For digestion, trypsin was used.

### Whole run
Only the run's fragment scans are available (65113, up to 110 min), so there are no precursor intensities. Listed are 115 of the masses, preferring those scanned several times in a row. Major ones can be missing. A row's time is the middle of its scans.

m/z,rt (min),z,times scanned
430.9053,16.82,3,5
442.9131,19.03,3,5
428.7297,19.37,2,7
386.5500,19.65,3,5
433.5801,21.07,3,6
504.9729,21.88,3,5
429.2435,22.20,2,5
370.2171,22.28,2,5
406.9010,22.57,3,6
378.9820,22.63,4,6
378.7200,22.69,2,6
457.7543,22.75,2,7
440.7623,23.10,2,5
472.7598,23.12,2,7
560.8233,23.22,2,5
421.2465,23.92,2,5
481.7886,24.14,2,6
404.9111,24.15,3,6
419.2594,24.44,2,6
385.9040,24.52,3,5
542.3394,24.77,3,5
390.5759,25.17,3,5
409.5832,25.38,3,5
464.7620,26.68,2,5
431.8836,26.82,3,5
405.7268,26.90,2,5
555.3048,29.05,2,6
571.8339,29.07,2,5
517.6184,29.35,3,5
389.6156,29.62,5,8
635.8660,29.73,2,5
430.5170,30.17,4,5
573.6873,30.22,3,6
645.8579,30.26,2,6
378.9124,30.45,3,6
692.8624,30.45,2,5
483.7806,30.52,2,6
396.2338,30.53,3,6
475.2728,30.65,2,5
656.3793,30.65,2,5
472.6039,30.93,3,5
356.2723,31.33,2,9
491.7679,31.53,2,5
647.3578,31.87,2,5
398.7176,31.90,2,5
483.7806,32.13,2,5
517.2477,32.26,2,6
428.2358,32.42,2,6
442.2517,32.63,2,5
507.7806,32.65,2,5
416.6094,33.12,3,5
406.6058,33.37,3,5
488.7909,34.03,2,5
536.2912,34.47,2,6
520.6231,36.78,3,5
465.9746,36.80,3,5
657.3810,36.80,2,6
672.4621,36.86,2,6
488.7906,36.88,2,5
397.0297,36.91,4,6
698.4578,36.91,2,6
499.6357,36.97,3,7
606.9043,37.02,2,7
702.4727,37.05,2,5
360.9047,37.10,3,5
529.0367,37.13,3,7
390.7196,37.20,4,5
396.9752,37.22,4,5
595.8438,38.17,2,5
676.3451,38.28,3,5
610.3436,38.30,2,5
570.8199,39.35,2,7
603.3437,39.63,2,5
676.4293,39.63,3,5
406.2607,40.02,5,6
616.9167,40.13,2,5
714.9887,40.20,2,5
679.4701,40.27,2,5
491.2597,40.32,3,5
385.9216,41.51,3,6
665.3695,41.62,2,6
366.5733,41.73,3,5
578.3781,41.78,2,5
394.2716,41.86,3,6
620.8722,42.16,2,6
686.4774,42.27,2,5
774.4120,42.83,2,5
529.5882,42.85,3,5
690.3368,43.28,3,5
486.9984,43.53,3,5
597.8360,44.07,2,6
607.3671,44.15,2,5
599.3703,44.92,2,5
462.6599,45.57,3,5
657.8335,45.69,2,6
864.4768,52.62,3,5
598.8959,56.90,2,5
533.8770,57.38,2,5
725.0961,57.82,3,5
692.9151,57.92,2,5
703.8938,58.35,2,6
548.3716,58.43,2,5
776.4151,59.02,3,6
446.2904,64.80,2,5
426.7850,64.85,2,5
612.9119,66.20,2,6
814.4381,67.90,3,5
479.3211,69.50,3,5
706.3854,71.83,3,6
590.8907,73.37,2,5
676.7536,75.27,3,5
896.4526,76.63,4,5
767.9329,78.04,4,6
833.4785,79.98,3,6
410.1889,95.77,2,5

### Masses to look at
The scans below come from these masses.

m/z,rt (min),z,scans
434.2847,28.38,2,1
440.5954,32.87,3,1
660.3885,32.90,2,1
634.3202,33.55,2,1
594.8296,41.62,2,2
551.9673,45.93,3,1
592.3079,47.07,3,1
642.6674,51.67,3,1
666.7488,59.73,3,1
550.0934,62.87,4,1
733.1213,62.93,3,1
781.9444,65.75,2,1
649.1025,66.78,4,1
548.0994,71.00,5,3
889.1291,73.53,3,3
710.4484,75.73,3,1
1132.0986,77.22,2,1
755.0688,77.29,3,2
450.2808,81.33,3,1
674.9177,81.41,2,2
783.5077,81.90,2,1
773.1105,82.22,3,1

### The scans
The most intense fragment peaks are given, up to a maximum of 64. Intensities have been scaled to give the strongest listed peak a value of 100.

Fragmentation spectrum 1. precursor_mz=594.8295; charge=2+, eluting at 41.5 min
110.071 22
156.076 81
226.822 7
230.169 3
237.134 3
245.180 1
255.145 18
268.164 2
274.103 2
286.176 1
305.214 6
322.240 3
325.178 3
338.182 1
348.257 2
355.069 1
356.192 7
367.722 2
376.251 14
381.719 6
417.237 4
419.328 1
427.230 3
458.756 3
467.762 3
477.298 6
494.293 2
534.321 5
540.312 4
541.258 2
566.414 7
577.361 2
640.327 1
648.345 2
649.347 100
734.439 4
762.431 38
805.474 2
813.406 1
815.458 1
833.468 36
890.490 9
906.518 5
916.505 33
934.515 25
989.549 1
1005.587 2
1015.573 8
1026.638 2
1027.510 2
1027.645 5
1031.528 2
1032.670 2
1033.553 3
Candidate peptides:
1. [TMTpro]-ATGDIATVH - very strong, 99%
Peaks accounted for: y1 at 156.08 | y2 at 255.15 | y3 at 356.19 | y4 at 427.23 | y5 at 540.31 | y8 at 813.41 | b1 at 376.25 | b2 at 477.30 | b3 at 534.32 | b4 at 649.35 | b5 at 762.43 | b6 at 833.47 | b7 at 934.52 | y2-H2O at 237.13 | y3-H2O at 338.18 | b6-H2O at 815.46 | b7-H2O at 916.51 | b8-H2O at 1015.57 | a1 at 348.26 | a5 at 734.44 | a6 at 805.47 | a7 at 906.52 | int(IAT-H2O) at 268.16 | int(TGD) at 274.10 | int(IAT) at 286.18 | imm. H at 110.07 | cleaved tag at 305.21

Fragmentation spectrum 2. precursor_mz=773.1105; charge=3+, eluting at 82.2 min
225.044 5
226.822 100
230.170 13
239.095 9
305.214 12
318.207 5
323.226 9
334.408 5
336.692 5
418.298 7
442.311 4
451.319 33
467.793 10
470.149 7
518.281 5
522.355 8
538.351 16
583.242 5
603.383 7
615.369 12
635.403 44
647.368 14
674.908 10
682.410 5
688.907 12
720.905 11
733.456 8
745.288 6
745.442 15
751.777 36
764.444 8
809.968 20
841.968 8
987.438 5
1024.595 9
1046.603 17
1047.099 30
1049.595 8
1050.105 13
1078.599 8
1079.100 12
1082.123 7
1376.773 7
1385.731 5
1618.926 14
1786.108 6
Candidate peptides:
1. [TMTpro]-TVRPM[Oxidation]FLQFIEPSK[TMTpro] - strong, 90%
Peaks accounted for: y1 at 451.32 | y2 at 538.35 | y3 at 635.40 | y3^2 at 318.21 | y4 at 764.44 | y6 at 1024.60 | b8^2 at 647.37 | b9^2 at 720.91 | b11^2 at 841.97 | b6-NH3^2 at 518.28 | b11-CH4SO at 1618.93 | prec-CH4SO^3 at 751.78 | cleaved tag at 305.21

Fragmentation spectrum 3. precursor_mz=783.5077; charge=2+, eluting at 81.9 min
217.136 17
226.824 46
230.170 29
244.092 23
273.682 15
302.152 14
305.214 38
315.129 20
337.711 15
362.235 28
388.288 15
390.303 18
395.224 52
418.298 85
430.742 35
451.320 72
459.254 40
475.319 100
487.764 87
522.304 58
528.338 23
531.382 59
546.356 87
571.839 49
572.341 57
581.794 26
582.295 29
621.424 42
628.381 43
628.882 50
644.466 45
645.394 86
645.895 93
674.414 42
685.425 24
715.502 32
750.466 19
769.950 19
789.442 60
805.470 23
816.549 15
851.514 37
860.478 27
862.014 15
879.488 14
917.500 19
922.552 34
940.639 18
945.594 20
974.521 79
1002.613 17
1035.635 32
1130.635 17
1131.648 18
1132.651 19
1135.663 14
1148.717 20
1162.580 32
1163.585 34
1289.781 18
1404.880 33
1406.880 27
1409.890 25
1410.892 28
Candidate peptides:
1. [TMTpro]-LILATEGLK[TMTpro] - very strong, 99%
Peaks accounted for: y1 at 451.32 | y3 at 621.42 | y4 at 750.47 | y5 at 851.51 | y6 at 922.55 | y7 at 1035.64 | y8 at 1148.72 | b1 at 418.30 | b2 at 531.38 | b3 at 644.47 | b4 at 715.50 | b5 at 816.55 | b6 at 945.59 | b7 at 1002.61 | a1 at 390.30 | cleaved tag at 305.21
Likely also present: [TMTpro]-GIAQDAGGMGLMIAFTPHDGK[TMTpro]K[TMTpro], 4+, precursor 782.69. Ions: b2 at 475.32 | b3 at 546.36 | b4 at 674.41 | b5 at 789.44 | b6 at 860.48 | b7 at 917.50 | y3 at 940.64 | b8 at 974.52 | b10 at 1162.58 | y6 at 1289.78

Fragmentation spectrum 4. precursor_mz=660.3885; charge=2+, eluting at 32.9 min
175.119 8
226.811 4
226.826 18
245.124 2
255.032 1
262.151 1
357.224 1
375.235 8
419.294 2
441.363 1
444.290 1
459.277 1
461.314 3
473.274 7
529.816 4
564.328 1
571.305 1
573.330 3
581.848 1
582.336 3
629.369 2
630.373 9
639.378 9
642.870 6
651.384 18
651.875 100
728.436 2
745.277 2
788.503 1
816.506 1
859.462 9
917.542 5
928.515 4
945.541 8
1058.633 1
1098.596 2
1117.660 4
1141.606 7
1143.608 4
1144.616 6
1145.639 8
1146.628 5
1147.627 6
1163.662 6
Candidate peptides:
1. [TMTpro]-RGQVAELSR - moderate, 80%
Peaks accounted for: y1 at 175.12 | y2 at 262.15 | y3 at 375.24 | y8 at 859.46 | b1 at 461.31 | b5 at 816.51 | b6 at 945.54 | b6^2 at 473.27 | b7 at 1058.63 | b7^2 at 529.82 | b8^2 at 573.33 | y2-NH3 at 245.12 | y3-H2O at 357.22 | b3-NH3 at 629.37 | b4-NH3 at 728.44 | b6-NH3 at 928.52 | b8-H2O^2 at 564.33 | a5 at 788.50 | a6 at 917.54 | prec-H2O^2 at 651.38 | prec-NH3^2 at 651.88

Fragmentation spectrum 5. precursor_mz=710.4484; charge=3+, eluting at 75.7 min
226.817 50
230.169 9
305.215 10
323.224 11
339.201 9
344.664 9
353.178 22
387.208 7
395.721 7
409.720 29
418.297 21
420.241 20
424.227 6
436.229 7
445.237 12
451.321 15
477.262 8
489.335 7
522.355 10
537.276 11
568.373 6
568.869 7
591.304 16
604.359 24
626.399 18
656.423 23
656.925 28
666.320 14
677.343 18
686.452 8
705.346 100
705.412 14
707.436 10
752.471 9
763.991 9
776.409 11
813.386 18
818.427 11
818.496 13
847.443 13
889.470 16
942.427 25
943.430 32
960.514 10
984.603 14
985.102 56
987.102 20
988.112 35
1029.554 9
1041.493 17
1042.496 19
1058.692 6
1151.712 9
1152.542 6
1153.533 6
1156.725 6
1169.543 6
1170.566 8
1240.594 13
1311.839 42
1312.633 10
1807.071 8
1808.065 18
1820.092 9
Candidate peptides:
1. [TMTpro]-LADTLPGVK[TMTpro]PQLIR - very strong, 99%
Peaks accounted for: y5 at 626.40 | y6 at 1058.69 | y9 at 1311.84 | y9^2 at 656.42 | b1 at 418.30 | b2 at 489.34 | b3 at 604.36 | b4 at 705.41 | b5 at 818.50 | b9^2 at 752.47 | cleaved tag at 305.22 | y9^2 isotope at 656.93

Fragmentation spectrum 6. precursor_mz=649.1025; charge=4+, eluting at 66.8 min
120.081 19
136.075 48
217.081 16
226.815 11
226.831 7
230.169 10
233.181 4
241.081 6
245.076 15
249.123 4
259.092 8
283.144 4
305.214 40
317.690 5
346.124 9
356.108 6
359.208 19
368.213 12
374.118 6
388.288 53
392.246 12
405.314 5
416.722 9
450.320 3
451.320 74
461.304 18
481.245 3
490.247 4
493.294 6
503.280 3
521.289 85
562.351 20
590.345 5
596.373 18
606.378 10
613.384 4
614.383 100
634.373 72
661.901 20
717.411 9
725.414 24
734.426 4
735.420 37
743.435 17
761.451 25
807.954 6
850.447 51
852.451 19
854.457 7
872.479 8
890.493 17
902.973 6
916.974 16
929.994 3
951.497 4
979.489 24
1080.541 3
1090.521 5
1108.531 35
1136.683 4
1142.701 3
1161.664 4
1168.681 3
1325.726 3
Candidate peptides:
1. [TMTpro]-SEITDEEYK[TMTpro]EFYK[TMTpro] - very strong, 99%
Peaks accounted for: y1 at 451.32 | y2 at 614.38 | y3 at 761.45 | y4 at 890.49 | y5^2 at 661.90 | y6^2 at 743.44 | y7^2 at 807.95 | y8^2 at 872.48 | y9^2 at 929.99 | b1 at 392.25 | b2 at 521.29 | b3 at 634.37 | b4 at 735.42 | b5 at 850.45 | b6 at 979.49 | b7 at 1108.53 | b9^2 at 852.45 | b10^2 at 916.97 | y2-H2O at 596.37 | y6-H2O^2 at 734.43 | b2-H2O at 503.28 | b4-H2O at 717.41 | b7-H2O at 1090.52 | a2 at 493.29 | a3 at 606.38 | a6 at 951.50 | a7 at 1080.54 | int(TD) at 217.08 | int(EE-H2O) at 241.08 | int(DE) at 245.08 | int(EE) at 259.09 | int(TDE) at 346.12 | int(DEE-H2O) at 356.11 | int(DEE) at 374.12 | int(K[TMTpro]E) at 562.35 | int(EYK[TMTpro]) at 725.41 | int(EEYK[TMTpro]) at 854.46 | imm. F at 120.08 | imm. Y at 136.08 | cleaved tag at 305.21

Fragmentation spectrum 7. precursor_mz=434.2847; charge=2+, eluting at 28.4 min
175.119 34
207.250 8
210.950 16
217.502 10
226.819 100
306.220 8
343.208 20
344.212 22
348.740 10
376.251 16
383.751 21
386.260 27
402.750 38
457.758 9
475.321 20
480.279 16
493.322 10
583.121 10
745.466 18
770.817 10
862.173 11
Candidate peptides: none found

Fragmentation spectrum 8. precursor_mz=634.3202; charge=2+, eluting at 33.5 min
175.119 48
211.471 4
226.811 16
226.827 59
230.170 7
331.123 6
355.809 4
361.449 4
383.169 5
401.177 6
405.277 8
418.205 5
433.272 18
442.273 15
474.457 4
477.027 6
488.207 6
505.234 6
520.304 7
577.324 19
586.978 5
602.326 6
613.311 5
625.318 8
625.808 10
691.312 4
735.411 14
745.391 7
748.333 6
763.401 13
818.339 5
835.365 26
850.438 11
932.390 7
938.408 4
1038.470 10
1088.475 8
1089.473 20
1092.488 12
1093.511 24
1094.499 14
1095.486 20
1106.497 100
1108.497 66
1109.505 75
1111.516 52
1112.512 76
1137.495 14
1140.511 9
Candidate peptides:
1. [TMTpro]-QSGWSQDR - very strong, 99%
Peaks accounted for: y1 at 175.12 | y3 at 418.21 | y4 at 505.23 | y5 at 691.31 | y6 at 748.33 | y7 at 835.37 | b1 at 433.27 | b2 at 520.30 | b3 at 577.32 | b4 at 763.40 | b5 at 850.44 | b7 at 1093.51 | y3-NH3 at 401.18 | y4-NH3 at 488.21 | y7-NH3 at 818.34 | b4-H2O at 745.39 | a1 at 405.28 | a4 at 735.41 | prec-H2O^2 at 625.32 | prec-NH3^2 at 625.81 | int(SQD) at 331.12

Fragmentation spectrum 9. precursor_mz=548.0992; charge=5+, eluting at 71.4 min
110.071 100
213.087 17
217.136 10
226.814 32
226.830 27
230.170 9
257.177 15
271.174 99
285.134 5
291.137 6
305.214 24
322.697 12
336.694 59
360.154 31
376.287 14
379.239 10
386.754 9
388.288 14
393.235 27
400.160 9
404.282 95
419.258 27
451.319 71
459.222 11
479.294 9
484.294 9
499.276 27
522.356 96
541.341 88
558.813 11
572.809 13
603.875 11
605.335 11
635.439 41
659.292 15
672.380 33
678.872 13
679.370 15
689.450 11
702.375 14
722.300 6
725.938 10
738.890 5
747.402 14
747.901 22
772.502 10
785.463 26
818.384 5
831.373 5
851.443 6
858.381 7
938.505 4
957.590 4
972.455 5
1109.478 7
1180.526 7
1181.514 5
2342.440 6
Candidate peptides:
1. [TMTpro]-VHMLPDFVHFN[Deamidated]HNAHIAK[TMTpro] - strong, 95%
Peaks accounted for: y1 at 451.32 | y2 at 522.36 | y3 at 635.44 | y4 at 772.50 | y4^2 at 386.75 | y6^2 at 479.29 | y8^2 at 605.34 | y9^2 at 678.87 | y10^2 at 747.40 | b1 at 404.28 | b2 at 541.34 | b2^2 at 271.17 | b3 at 672.38 | b3^2 at 336.69 | b4 at 785.46 | b4^2 at 393.24 | b6^2 at 499.28 | b7^2 at 572.81 | y10-NH3^2 at 738.89 | a1 at 376.29 | int(PD) at 213.09 | int(HF) at 285.13 | int(PDF) at 360.15 | int(HFN[Deamidated]) at 400.16 | int(PDFV) at 459.22 | imm. H at 110.07 | cleaved tag at 305.21 | y9^2 isotope at 679.37 | y10^2 isotope at 747.90

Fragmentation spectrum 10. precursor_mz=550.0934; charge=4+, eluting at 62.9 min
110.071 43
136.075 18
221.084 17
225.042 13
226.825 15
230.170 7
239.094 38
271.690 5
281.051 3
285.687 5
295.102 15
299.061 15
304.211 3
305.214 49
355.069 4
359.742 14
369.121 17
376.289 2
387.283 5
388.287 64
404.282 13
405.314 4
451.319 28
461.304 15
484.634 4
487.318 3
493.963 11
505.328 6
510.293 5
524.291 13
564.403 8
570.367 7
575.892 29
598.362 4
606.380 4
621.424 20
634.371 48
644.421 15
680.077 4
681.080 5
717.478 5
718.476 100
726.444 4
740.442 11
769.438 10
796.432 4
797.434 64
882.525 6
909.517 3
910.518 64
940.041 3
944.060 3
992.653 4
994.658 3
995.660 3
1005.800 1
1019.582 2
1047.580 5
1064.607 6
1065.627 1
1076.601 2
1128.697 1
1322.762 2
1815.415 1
Candidate peptides:
1. [TMTpro]-VTEYLHK[TMTpro]PGIK[TMTpro] - very strong, 99%
Peaks accounted for: y1 at 451.32 | y2 at 564.40 | y3 at 621.42 | y4 at 718.48 | y4^2 at 359.74 | y5^2 at 575.89 | y6^2 at 644.42 | b1 at 404.28 | b2 at 505.33 | b3 at 634.37 | b4 at 797.43 | b5 at 910.52 | b6 at 1047.58 | b6^2 at 524.29 | b7^2 at 740.44 | b7^3 at 493.96 | b2-H2O at 487.32 | a1 at 376.29 | a3 at 606.38 | a4 at 769.44 | a5 at 882.53 | a6 at 1019.58 | int(HK[TMTpro]) at 570.37 | imm. H at 110.07 | imm. Y at 136.08 | cleaved tag at 305.21

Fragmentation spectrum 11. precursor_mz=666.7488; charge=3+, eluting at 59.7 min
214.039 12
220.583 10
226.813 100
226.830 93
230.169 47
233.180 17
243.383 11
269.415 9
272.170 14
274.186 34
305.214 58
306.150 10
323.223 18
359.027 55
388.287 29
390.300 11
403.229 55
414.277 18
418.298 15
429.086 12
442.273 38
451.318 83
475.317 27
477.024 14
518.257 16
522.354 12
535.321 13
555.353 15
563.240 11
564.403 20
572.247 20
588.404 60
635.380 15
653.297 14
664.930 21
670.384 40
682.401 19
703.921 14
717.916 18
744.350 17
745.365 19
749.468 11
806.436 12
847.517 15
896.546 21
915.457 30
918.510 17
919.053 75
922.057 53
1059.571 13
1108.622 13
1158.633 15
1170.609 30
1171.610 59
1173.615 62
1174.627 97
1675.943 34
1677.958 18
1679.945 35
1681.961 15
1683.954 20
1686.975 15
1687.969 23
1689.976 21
Candidate peptides:
1. [TMTpro]-HLDK[TMTpro]FNALK[TMTpro] - very strong, 99%
Peaks accounted for: y1 at 451.32 | y2 at 564.40 | y5 at 896.55 | y6^2 at 664.93 | b1 at 442.27 | b2 at 555.35 | b3 at 670.38 | b6^2 at 682.40 | b7^2 at 717.92 | a1 at 414.28 | cleaved tag at 305.21
Likely also present: [TMTpro]-LGIPEDEVR, 2+, precursor 666.38. Ions: y2 at 274.19 | y3 at 403.23 | b2 at 475.32 | y4 at 518.26 | b3 at 588.40 | y6 at 744.35

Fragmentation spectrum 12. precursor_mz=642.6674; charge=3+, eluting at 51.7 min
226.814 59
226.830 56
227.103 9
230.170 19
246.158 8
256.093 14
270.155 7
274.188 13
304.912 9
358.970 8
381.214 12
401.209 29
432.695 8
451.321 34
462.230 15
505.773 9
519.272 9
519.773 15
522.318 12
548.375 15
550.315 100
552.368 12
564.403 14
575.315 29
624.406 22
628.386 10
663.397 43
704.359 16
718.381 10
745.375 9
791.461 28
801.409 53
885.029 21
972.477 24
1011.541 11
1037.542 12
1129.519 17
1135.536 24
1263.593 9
Candidate peptides:
1. [TMTpro]-SSAIQYGNPEISEAR - very strong, 99%
Peaks accounted for: y2 at 246.16 | y4 at 462.23 | y5 at 575.32 | y6 at 704.36 | y7 at 801.41 | y7^2 at 401.21 | y9 at 972.48 | y10 at 1135.54 | y11 at 1263.59 | b3 at 550.32 | b4 at 663.40 | b5 at 791.46 | b7 at 1011.54 | a3 at 522.32 | int(PE) at 227.10

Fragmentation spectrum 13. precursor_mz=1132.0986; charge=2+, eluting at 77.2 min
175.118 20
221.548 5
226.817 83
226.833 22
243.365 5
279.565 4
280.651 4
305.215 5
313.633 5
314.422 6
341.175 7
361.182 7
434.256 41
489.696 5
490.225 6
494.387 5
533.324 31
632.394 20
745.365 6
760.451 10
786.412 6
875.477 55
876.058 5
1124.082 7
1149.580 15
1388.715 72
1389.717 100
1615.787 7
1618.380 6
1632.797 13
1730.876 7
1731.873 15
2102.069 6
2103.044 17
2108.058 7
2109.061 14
Candidate peptides:
1. [TMTpro]-EVVQDPAAGTAGFLIEADR - very strong, 99%
Peaks accounted for: y1 at 175.12 | y3 at 361.18 | y4 at 490.23 | y11 at 1149.58 | y14 at 1388.72 | y17 at 1730.88 | b1 at 434.26 | b2 at 533.32 | b3 at 632.39 | b4 at 760.45 | b5 at 875.48 | cleaved tag at 305.22 | y14 isotope at 1389.72

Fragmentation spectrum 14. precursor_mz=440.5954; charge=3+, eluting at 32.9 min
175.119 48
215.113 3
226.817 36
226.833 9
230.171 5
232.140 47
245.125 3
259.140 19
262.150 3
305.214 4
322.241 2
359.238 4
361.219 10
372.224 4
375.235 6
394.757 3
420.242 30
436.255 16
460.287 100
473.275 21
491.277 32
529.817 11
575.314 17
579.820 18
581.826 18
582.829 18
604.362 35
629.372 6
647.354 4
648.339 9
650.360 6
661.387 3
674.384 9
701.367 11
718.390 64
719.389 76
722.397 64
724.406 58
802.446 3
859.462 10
Candidate peptides:
1. [TMTpro]-RGQVAELSR - very strong, 98%
Peaks accounted for: y1 at 175.12 | y2 at 262.15 | y3 at 375.24 | y5 at 575.31 | y6 at 674.38 | y7 at 802.45 | y8 at 859.46 | b6^2 at 473.28 | b7^2 at 529.82 | y2-NH3 at 245.13 | b3-NH3 at 629.37 | cleaved tag at 305.21

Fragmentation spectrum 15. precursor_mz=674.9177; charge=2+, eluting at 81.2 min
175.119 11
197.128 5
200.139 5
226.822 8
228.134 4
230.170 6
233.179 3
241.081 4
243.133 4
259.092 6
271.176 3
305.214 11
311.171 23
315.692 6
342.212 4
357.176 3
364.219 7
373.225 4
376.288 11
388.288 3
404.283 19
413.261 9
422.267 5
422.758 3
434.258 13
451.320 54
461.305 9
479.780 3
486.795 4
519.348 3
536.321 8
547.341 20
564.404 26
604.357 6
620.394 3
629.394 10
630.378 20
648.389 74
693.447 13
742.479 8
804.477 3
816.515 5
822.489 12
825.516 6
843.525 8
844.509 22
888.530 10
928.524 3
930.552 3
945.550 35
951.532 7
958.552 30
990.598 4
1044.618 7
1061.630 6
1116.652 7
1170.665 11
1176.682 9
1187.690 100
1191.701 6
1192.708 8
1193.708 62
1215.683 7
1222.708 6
Candidate peptides:
1. [TMTpro]-VGPALTFALR - very strong, 99%
Peaks accounted for: y1 at 175.12 | y8 at 888.53 | y9 at 945.55 | b1 at 404.28 | b2 at 461.31 | b4 at 629.39 | b5 at 742.48 | b6 at 843.53 | b7 at 990.60 | b8 at 1061.63 | y2-NH3 at 271.18 | y3-NH3 at 342.21 | y9-NH3 at 928.52 | b6-H2O at 825.52 | a1 at 376.29 | cleaved tag at 305.21
Likely also present: [TMTpro]-EITPVNIEEELK[TMTpro], 3+, precursor 674.73. Ions: y1 at 451.32 | b2 at 547.34 | y2 at 564.40 | b3 at 648.39 | y3 at 693.45 | y4 at 822.49 | b5 at 844.51 | y5 at 951.53 | b6 at 958.55

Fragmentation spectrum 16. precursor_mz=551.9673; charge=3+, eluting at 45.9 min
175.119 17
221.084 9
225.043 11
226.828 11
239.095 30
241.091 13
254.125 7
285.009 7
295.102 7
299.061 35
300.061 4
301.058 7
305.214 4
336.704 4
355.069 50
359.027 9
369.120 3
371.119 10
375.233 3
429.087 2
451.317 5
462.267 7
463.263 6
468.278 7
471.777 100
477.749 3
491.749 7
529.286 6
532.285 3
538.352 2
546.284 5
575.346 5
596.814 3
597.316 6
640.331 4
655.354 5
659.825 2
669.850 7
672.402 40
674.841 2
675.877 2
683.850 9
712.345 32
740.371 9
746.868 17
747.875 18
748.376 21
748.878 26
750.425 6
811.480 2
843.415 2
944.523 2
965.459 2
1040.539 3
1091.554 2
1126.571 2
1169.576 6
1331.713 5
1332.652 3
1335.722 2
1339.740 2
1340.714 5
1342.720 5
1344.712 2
Candidate peptides:
1. [TMTpro]-YEDNRPLSSIR - very strong, 99%
Peaks accounted for: y1 at 175.12 | y3 at 375.23 | y4 at 462.27 | y5 at 575.35 | y6 at 672.40 | y6^2 at 336.70 | y8^2 at 471.78 | y9^2 at 529.29 | b1 at 468.28 | b2 at 597.32 | b3 at 712.35 | b5^2 at 491.75 | b7^2 at 596.81 | b8^2 at 640.33 | b9^2 at 683.85 | y7-NH3 at 811.48 | y8-NH3^2 at 463.26 | y9-NH3 at 1040.54 | y10-NH3 at 1169.58 | b5-NH3 at 965.46 | b9-H2O^2 at 674.84 | prec-NH3^3 at 546.28 | cleaved tag at 305.21

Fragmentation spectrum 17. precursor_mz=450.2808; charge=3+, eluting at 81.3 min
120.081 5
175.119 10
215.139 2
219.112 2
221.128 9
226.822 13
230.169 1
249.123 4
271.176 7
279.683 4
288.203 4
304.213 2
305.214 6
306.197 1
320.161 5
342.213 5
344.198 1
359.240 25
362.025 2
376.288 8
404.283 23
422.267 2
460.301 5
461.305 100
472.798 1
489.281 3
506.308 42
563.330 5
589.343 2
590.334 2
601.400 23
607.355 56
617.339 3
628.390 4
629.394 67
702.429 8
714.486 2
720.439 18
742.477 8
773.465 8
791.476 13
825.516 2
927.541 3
The same neutral mass as scan 15, at another charge and at about the same time. The peaks in common include scan 15's b1, b2, b4, b5 and y1.
Candidate peptides:
1. [TMTpro]-VGPALTFALR - very strong, 99%
Peaks accounted for: y1 at 175.12 | y2 at 288.20 | y3 at 359.24 | y4 at 506.31 | y5 at 607.36 | y6 at 720.44 | y7 at 791.48 | b1 at 404.28 | b2 at 461.31 | b4 at 629.39 | b5 at 742.48 | y2-NH3 at 271.18 | y3-NH3 at 342.21 | y4-NH3 at 489.28 | y5-H2O at 589.34 | y5-NH3 at 590.33 | y6-H2O at 702.43 | y7-H2O at 773.47 | y9-H2O at 927.54 | b6-H2O at 825.52 | a1 at 376.29 | a4 at 601.40 | a5 at 714.49 | int(LT) at 215.14 | int(FA) at 219.11 | int(TF-CO) at 221.13 | int(TF) at 249.12 | int(TFA) at 320.16 | imm. F at 120.08 | cleaved tag at 305.21

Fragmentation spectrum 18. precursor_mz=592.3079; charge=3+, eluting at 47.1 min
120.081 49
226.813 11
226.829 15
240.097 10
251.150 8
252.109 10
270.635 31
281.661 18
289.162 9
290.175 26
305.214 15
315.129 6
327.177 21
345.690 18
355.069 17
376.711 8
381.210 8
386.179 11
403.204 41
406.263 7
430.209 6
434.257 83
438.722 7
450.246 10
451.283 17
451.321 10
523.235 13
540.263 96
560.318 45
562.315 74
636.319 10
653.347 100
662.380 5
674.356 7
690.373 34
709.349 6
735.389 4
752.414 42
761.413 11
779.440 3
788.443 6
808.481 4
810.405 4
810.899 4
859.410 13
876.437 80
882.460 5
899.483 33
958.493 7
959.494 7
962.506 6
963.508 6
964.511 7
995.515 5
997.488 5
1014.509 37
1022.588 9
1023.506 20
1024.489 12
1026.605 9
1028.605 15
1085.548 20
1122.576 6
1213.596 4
Candidate peptides:
1. [TMTpro]-EQQADFVLHNNR - very strong, 99%
Peaks accounted for: y2 at 289.16 | y3 at 403.20 | y4 at 540.26 | y4^2 at 270.64 | y5 at 653.35 | y5^2 at 327.18 | y6 at 752.41 | y6^2 at 376.71 | y7 at 899.48 | y7^2 at 450.25 | y8 at 1014.51 | y9 at 1085.55 | y10 at 1213.60 | b1 at 434.26 | b2 at 562.32 | b3 at 690.37 | b4 at 761.41 | b5 at 876.44 | b6 at 1023.51 | b7 at 1122.58 | y3-NH3 at 386.18 | y4-NH3 at 523.24 | y5-NH3 at 636.32 | y6-NH3 at 735.39 | y7-NH3 at 882.46 | y8-NH3 at 997.49 | b5-NH3 at 859.41 | a1 at 406.26 | a3 at 662.38 | a6 at 995.52 | int(LH) at 251.15 | int(HN) at 252.11 | int(QAD) at 315.13 | imm. F at 120.08 | cleaved tag at 305.21

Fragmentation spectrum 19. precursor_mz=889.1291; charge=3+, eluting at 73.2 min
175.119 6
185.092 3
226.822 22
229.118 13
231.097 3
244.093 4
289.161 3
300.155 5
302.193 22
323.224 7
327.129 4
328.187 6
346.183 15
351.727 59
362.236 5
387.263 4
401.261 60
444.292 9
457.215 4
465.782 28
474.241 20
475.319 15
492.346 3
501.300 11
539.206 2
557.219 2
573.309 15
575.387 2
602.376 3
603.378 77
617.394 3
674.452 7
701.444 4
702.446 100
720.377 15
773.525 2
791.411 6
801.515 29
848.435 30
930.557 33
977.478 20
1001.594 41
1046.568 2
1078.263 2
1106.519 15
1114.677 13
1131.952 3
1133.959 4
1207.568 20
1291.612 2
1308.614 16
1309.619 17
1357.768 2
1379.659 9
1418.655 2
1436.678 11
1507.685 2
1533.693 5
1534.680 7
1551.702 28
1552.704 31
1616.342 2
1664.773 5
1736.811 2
Candidate peptides:
1. [TMTpro]-GIQVVEAIN[Deamidated]GATTEEGAFVQGNR - very strong, 99%
Peaks accounted for: y1 at 175.12 | y2 at 289.16 | y3 at 346.18 | y4 at 474.24 | y5 at 573.31 | y6 at 720.38 | y7 at 791.41 | y8 at 848.44 | y9 at 977.48 | y10 at 1106.52 | y11 at 1207.57 | y12 at 1308.61 | y13 at 1379.66 | y14 at 1436.68 | y15 at 1551.70 | y16 at 1664.77 | b1 at 362.24 | b2 at 475.32 | b3 at 603.38 | b4 at 702.45 | b5 at 801.52 | b6 at 930.56 | b7 at 1001.59 | b8 at 1114.68 | b11 at 1357.77 | y4-NH3 at 457.22 | y14-H2O at 1418.66 | y15-H2O at 1533.69 | y15-NH3 at 1534.68 | a3 at 575.39 | a4 at 674.45 | int(VE) at 229.12 | int(TE) at 231.10 | int(N[Deamidated]GA) at 244.09 | int(VEA) at 300.16 | int(VVE) at 328.19 | y12 isotope at 1309.62 | y15 isotope at 1552.70

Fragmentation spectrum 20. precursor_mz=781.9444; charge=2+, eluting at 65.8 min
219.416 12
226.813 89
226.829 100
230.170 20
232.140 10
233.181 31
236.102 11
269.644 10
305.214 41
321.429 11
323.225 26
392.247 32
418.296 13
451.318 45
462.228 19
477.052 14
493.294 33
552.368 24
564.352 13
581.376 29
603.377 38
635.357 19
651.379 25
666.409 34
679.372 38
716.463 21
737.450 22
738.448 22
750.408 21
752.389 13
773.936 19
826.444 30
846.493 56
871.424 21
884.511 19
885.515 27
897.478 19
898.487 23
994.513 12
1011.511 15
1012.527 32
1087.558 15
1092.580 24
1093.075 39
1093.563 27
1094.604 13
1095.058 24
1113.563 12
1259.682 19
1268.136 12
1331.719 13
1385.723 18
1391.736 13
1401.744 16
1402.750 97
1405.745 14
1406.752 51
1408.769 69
Candidate peptides:
1. [TMTpro]-NLM[Oxidation]FANTK[TMTpro] - very strong, 98%
Peaks accounted for: y1 at 451.32 | y2 at 552.37 | y3 at 666.41 | y4 at 737.45 | y5 at 884.51 | b3 at 679.37 | b4 at 826.44 | b5 at 897.48 | b6 at 1011.51 | a3 at 651.38 | cleaved tag at 305.21

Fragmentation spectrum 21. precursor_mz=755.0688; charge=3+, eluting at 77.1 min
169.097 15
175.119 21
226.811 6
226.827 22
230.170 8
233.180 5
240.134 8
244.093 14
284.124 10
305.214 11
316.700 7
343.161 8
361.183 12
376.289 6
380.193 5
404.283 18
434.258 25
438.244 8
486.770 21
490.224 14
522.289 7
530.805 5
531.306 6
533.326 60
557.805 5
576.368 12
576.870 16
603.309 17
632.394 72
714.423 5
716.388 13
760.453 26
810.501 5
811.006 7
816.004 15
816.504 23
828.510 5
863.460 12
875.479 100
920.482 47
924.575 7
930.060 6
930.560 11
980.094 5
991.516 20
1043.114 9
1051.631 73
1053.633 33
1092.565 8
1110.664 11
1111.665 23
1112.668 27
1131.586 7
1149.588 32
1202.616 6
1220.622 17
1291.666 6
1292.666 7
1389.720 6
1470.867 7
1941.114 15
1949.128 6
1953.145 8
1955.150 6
Same neutral mass as scan 13, in a different charge state and at about the same time. The peaks in common include that scan's b2, b3, b4, b5, y1, y3, y4 and y11.
Candidate peptides:
1. [TMTpro]-EVVQDPAAGTAGFLIEADR - very strong, 99%
Peaks accounted for: y1 at 175.12 | y3 at 361.18 | y4 at 490.22 | y5 at 603.31 | y6 at 716.39 | y7 at 863.46 | y8 at 920.48 | y9 at 991.52 | y10 at 1092.57 | y11 at 1149.59 | y12 at 1220.62 | y13 at 1291.67 | b1 at 434.26 | b2 at 533.33 | b3 at 632.39 | b4 at 760.45 | b5 at 875.48 | y11-H2O at 1131.59 | y12-H2O at 1202.62 | int(PA) at 169.10 | int(PAA) at 240.13 | int(QD) at 244.09 | int(DPA) at 284.12 | int(VQD) at 343.16 | cleaved tag at 305.21 | y13 isotope at 1292.67

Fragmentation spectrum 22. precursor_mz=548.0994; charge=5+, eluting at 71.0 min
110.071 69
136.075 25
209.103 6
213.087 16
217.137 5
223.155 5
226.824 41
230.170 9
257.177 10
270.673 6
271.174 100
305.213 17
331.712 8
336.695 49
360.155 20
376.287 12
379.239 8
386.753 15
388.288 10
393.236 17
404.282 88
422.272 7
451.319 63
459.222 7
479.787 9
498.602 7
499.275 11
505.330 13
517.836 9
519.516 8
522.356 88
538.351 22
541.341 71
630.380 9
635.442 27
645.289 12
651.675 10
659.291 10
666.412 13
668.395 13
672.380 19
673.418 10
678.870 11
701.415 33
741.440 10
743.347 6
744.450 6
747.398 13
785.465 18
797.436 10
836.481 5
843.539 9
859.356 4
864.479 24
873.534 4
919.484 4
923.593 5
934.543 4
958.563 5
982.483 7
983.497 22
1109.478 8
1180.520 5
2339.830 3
Same precursor as scan 9 and at about the same time. A modification may sit on another residue here, which would move the fragments between the two sites. Recurring here: scan 9's b4^2, b6^2, y1, y2, y3, y4^2, y9^2 and y10^2.
Candidate peptides:
1. [TMTpro]-VHMLPDFVHFNHN[Deamidated]AHIAK[TMTpro] - very strong, 98%
Peaks accounted for: y1 at 451.32 | y2 at 522.36 | y3 at 635.44 | y4^2 at 386.75 | y5 at 843.54 | y5^2 at 422.27 | y6 at 958.56 | y6^2 at 479.79 | y9^2 at 678.87 | y10^2 at 747.40 | y10^3 at 498.60 | b1 at 404.28 | b2 at 541.34 | b2^2 at 271.17 | b3 at 672.38 | b3^2 at 336.70 | b4 at 785.47 | b4^2 at 393.24 | b6^2 at 499.28 | y2-NH3 at 505.33 | a1 at 376.29 | int(AH) at 209.10 | int(PD) at 213.09 | int(PDF) at 360.16 | int(PDFV) at 459.22 | int(PDFVHF) at 743.35 | imm. H at 110.07 | cleaved tag at 305.21

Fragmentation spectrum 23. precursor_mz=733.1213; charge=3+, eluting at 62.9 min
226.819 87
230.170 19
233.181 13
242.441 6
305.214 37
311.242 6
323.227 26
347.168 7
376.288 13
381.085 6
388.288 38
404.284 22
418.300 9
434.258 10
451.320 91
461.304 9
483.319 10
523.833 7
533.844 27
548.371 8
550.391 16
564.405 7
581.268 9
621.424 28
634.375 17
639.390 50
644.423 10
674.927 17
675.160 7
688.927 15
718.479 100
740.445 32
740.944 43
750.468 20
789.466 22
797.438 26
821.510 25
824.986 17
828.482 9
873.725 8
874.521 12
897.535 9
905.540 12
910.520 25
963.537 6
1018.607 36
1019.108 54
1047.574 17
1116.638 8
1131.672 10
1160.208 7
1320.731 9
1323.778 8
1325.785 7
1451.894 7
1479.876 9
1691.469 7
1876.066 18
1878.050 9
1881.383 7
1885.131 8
The same neutral mass as scan 10, in a different charge state and at about the same time. Recurring here: that scan's b5, b6, b7^2, y1, y2, y3, y4 and y6^2.
Candidate peptides:
1. [TMTpro]-VTEYLHK[TMTpro]PGIK[TMTpro] - very strong, 99%
Peaks accounted for: y1 at 451.32 | y2 at 564.41 | y3 at 621.42 | y4 at 718.48 | y6^2 at 644.42 | y10^2 at 897.54 | b1 at 404.28 | b3 at 634.38 | b4 at 797.44 | b5 at 910.52 | b6 at 1047.57 | b7 at 1479.88 | b7^2 at 740.45 | a1 at 376.29 | a7 at 1451.89 | cleaved tag at 305.21 | b7^2 isotope at 740.94

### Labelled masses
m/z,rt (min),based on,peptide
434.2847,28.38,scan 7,not assigned
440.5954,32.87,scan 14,[TMTpro]-RGQVAELSR
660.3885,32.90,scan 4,[TMTpro]-RGQVAELSR (uncertain)
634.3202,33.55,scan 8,[TMTpro]-QSGWSQDR
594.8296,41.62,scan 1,[TMTpro]-ATGDIATVH
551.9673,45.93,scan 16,[TMTpro]-YEDNRPLSSIR
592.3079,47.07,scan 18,[TMTpro]-EQQADFVLHNNR
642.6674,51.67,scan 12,[TMTpro]-SSAIQYGNPEISEAR
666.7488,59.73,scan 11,[TMTpro]-HLDK[TMTpro]FNALK[TMTpro]
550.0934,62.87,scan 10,[TMTpro]-VTEYLHK[TMTpro]PGIK[TMTpro]
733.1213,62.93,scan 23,[TMTpro]-VTEYLHK[TMTpro]PGIK[TMTpro]
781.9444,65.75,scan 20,[TMTpro]-NLM[Oxidation]FANTK[TMTpro]
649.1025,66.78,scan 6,[TMTpro]-SEITDEEYK[TMTpro]EFYK[TMTpro]
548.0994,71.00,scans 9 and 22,[TMTpro]-VHMLPDFVHFNHN[Deamidated]AHIAK[TMTpro]
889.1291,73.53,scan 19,[TMTpro]-GIQVVEAIN[Deamidated]GATTEEGAFVQGNR
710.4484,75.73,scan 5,[TMTpro]-LADTLPGVK[TMTpro]PQLIR
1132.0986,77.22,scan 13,[TMTpro]-EVVQDPAAGTAGFLIEADR
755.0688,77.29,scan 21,[TMTpro]-EVVQDPAAGTAGFLIEADR
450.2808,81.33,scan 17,[TMTpro]-VGPALTFALR
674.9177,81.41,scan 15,[TMTpro]-VGPALTFALR
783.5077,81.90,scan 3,[TMTpro]-LILATEGLK[TMTpro]
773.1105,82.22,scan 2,[TMTpro]-TVRPM[Oxidation]FLQFIEPSK[TMTpro]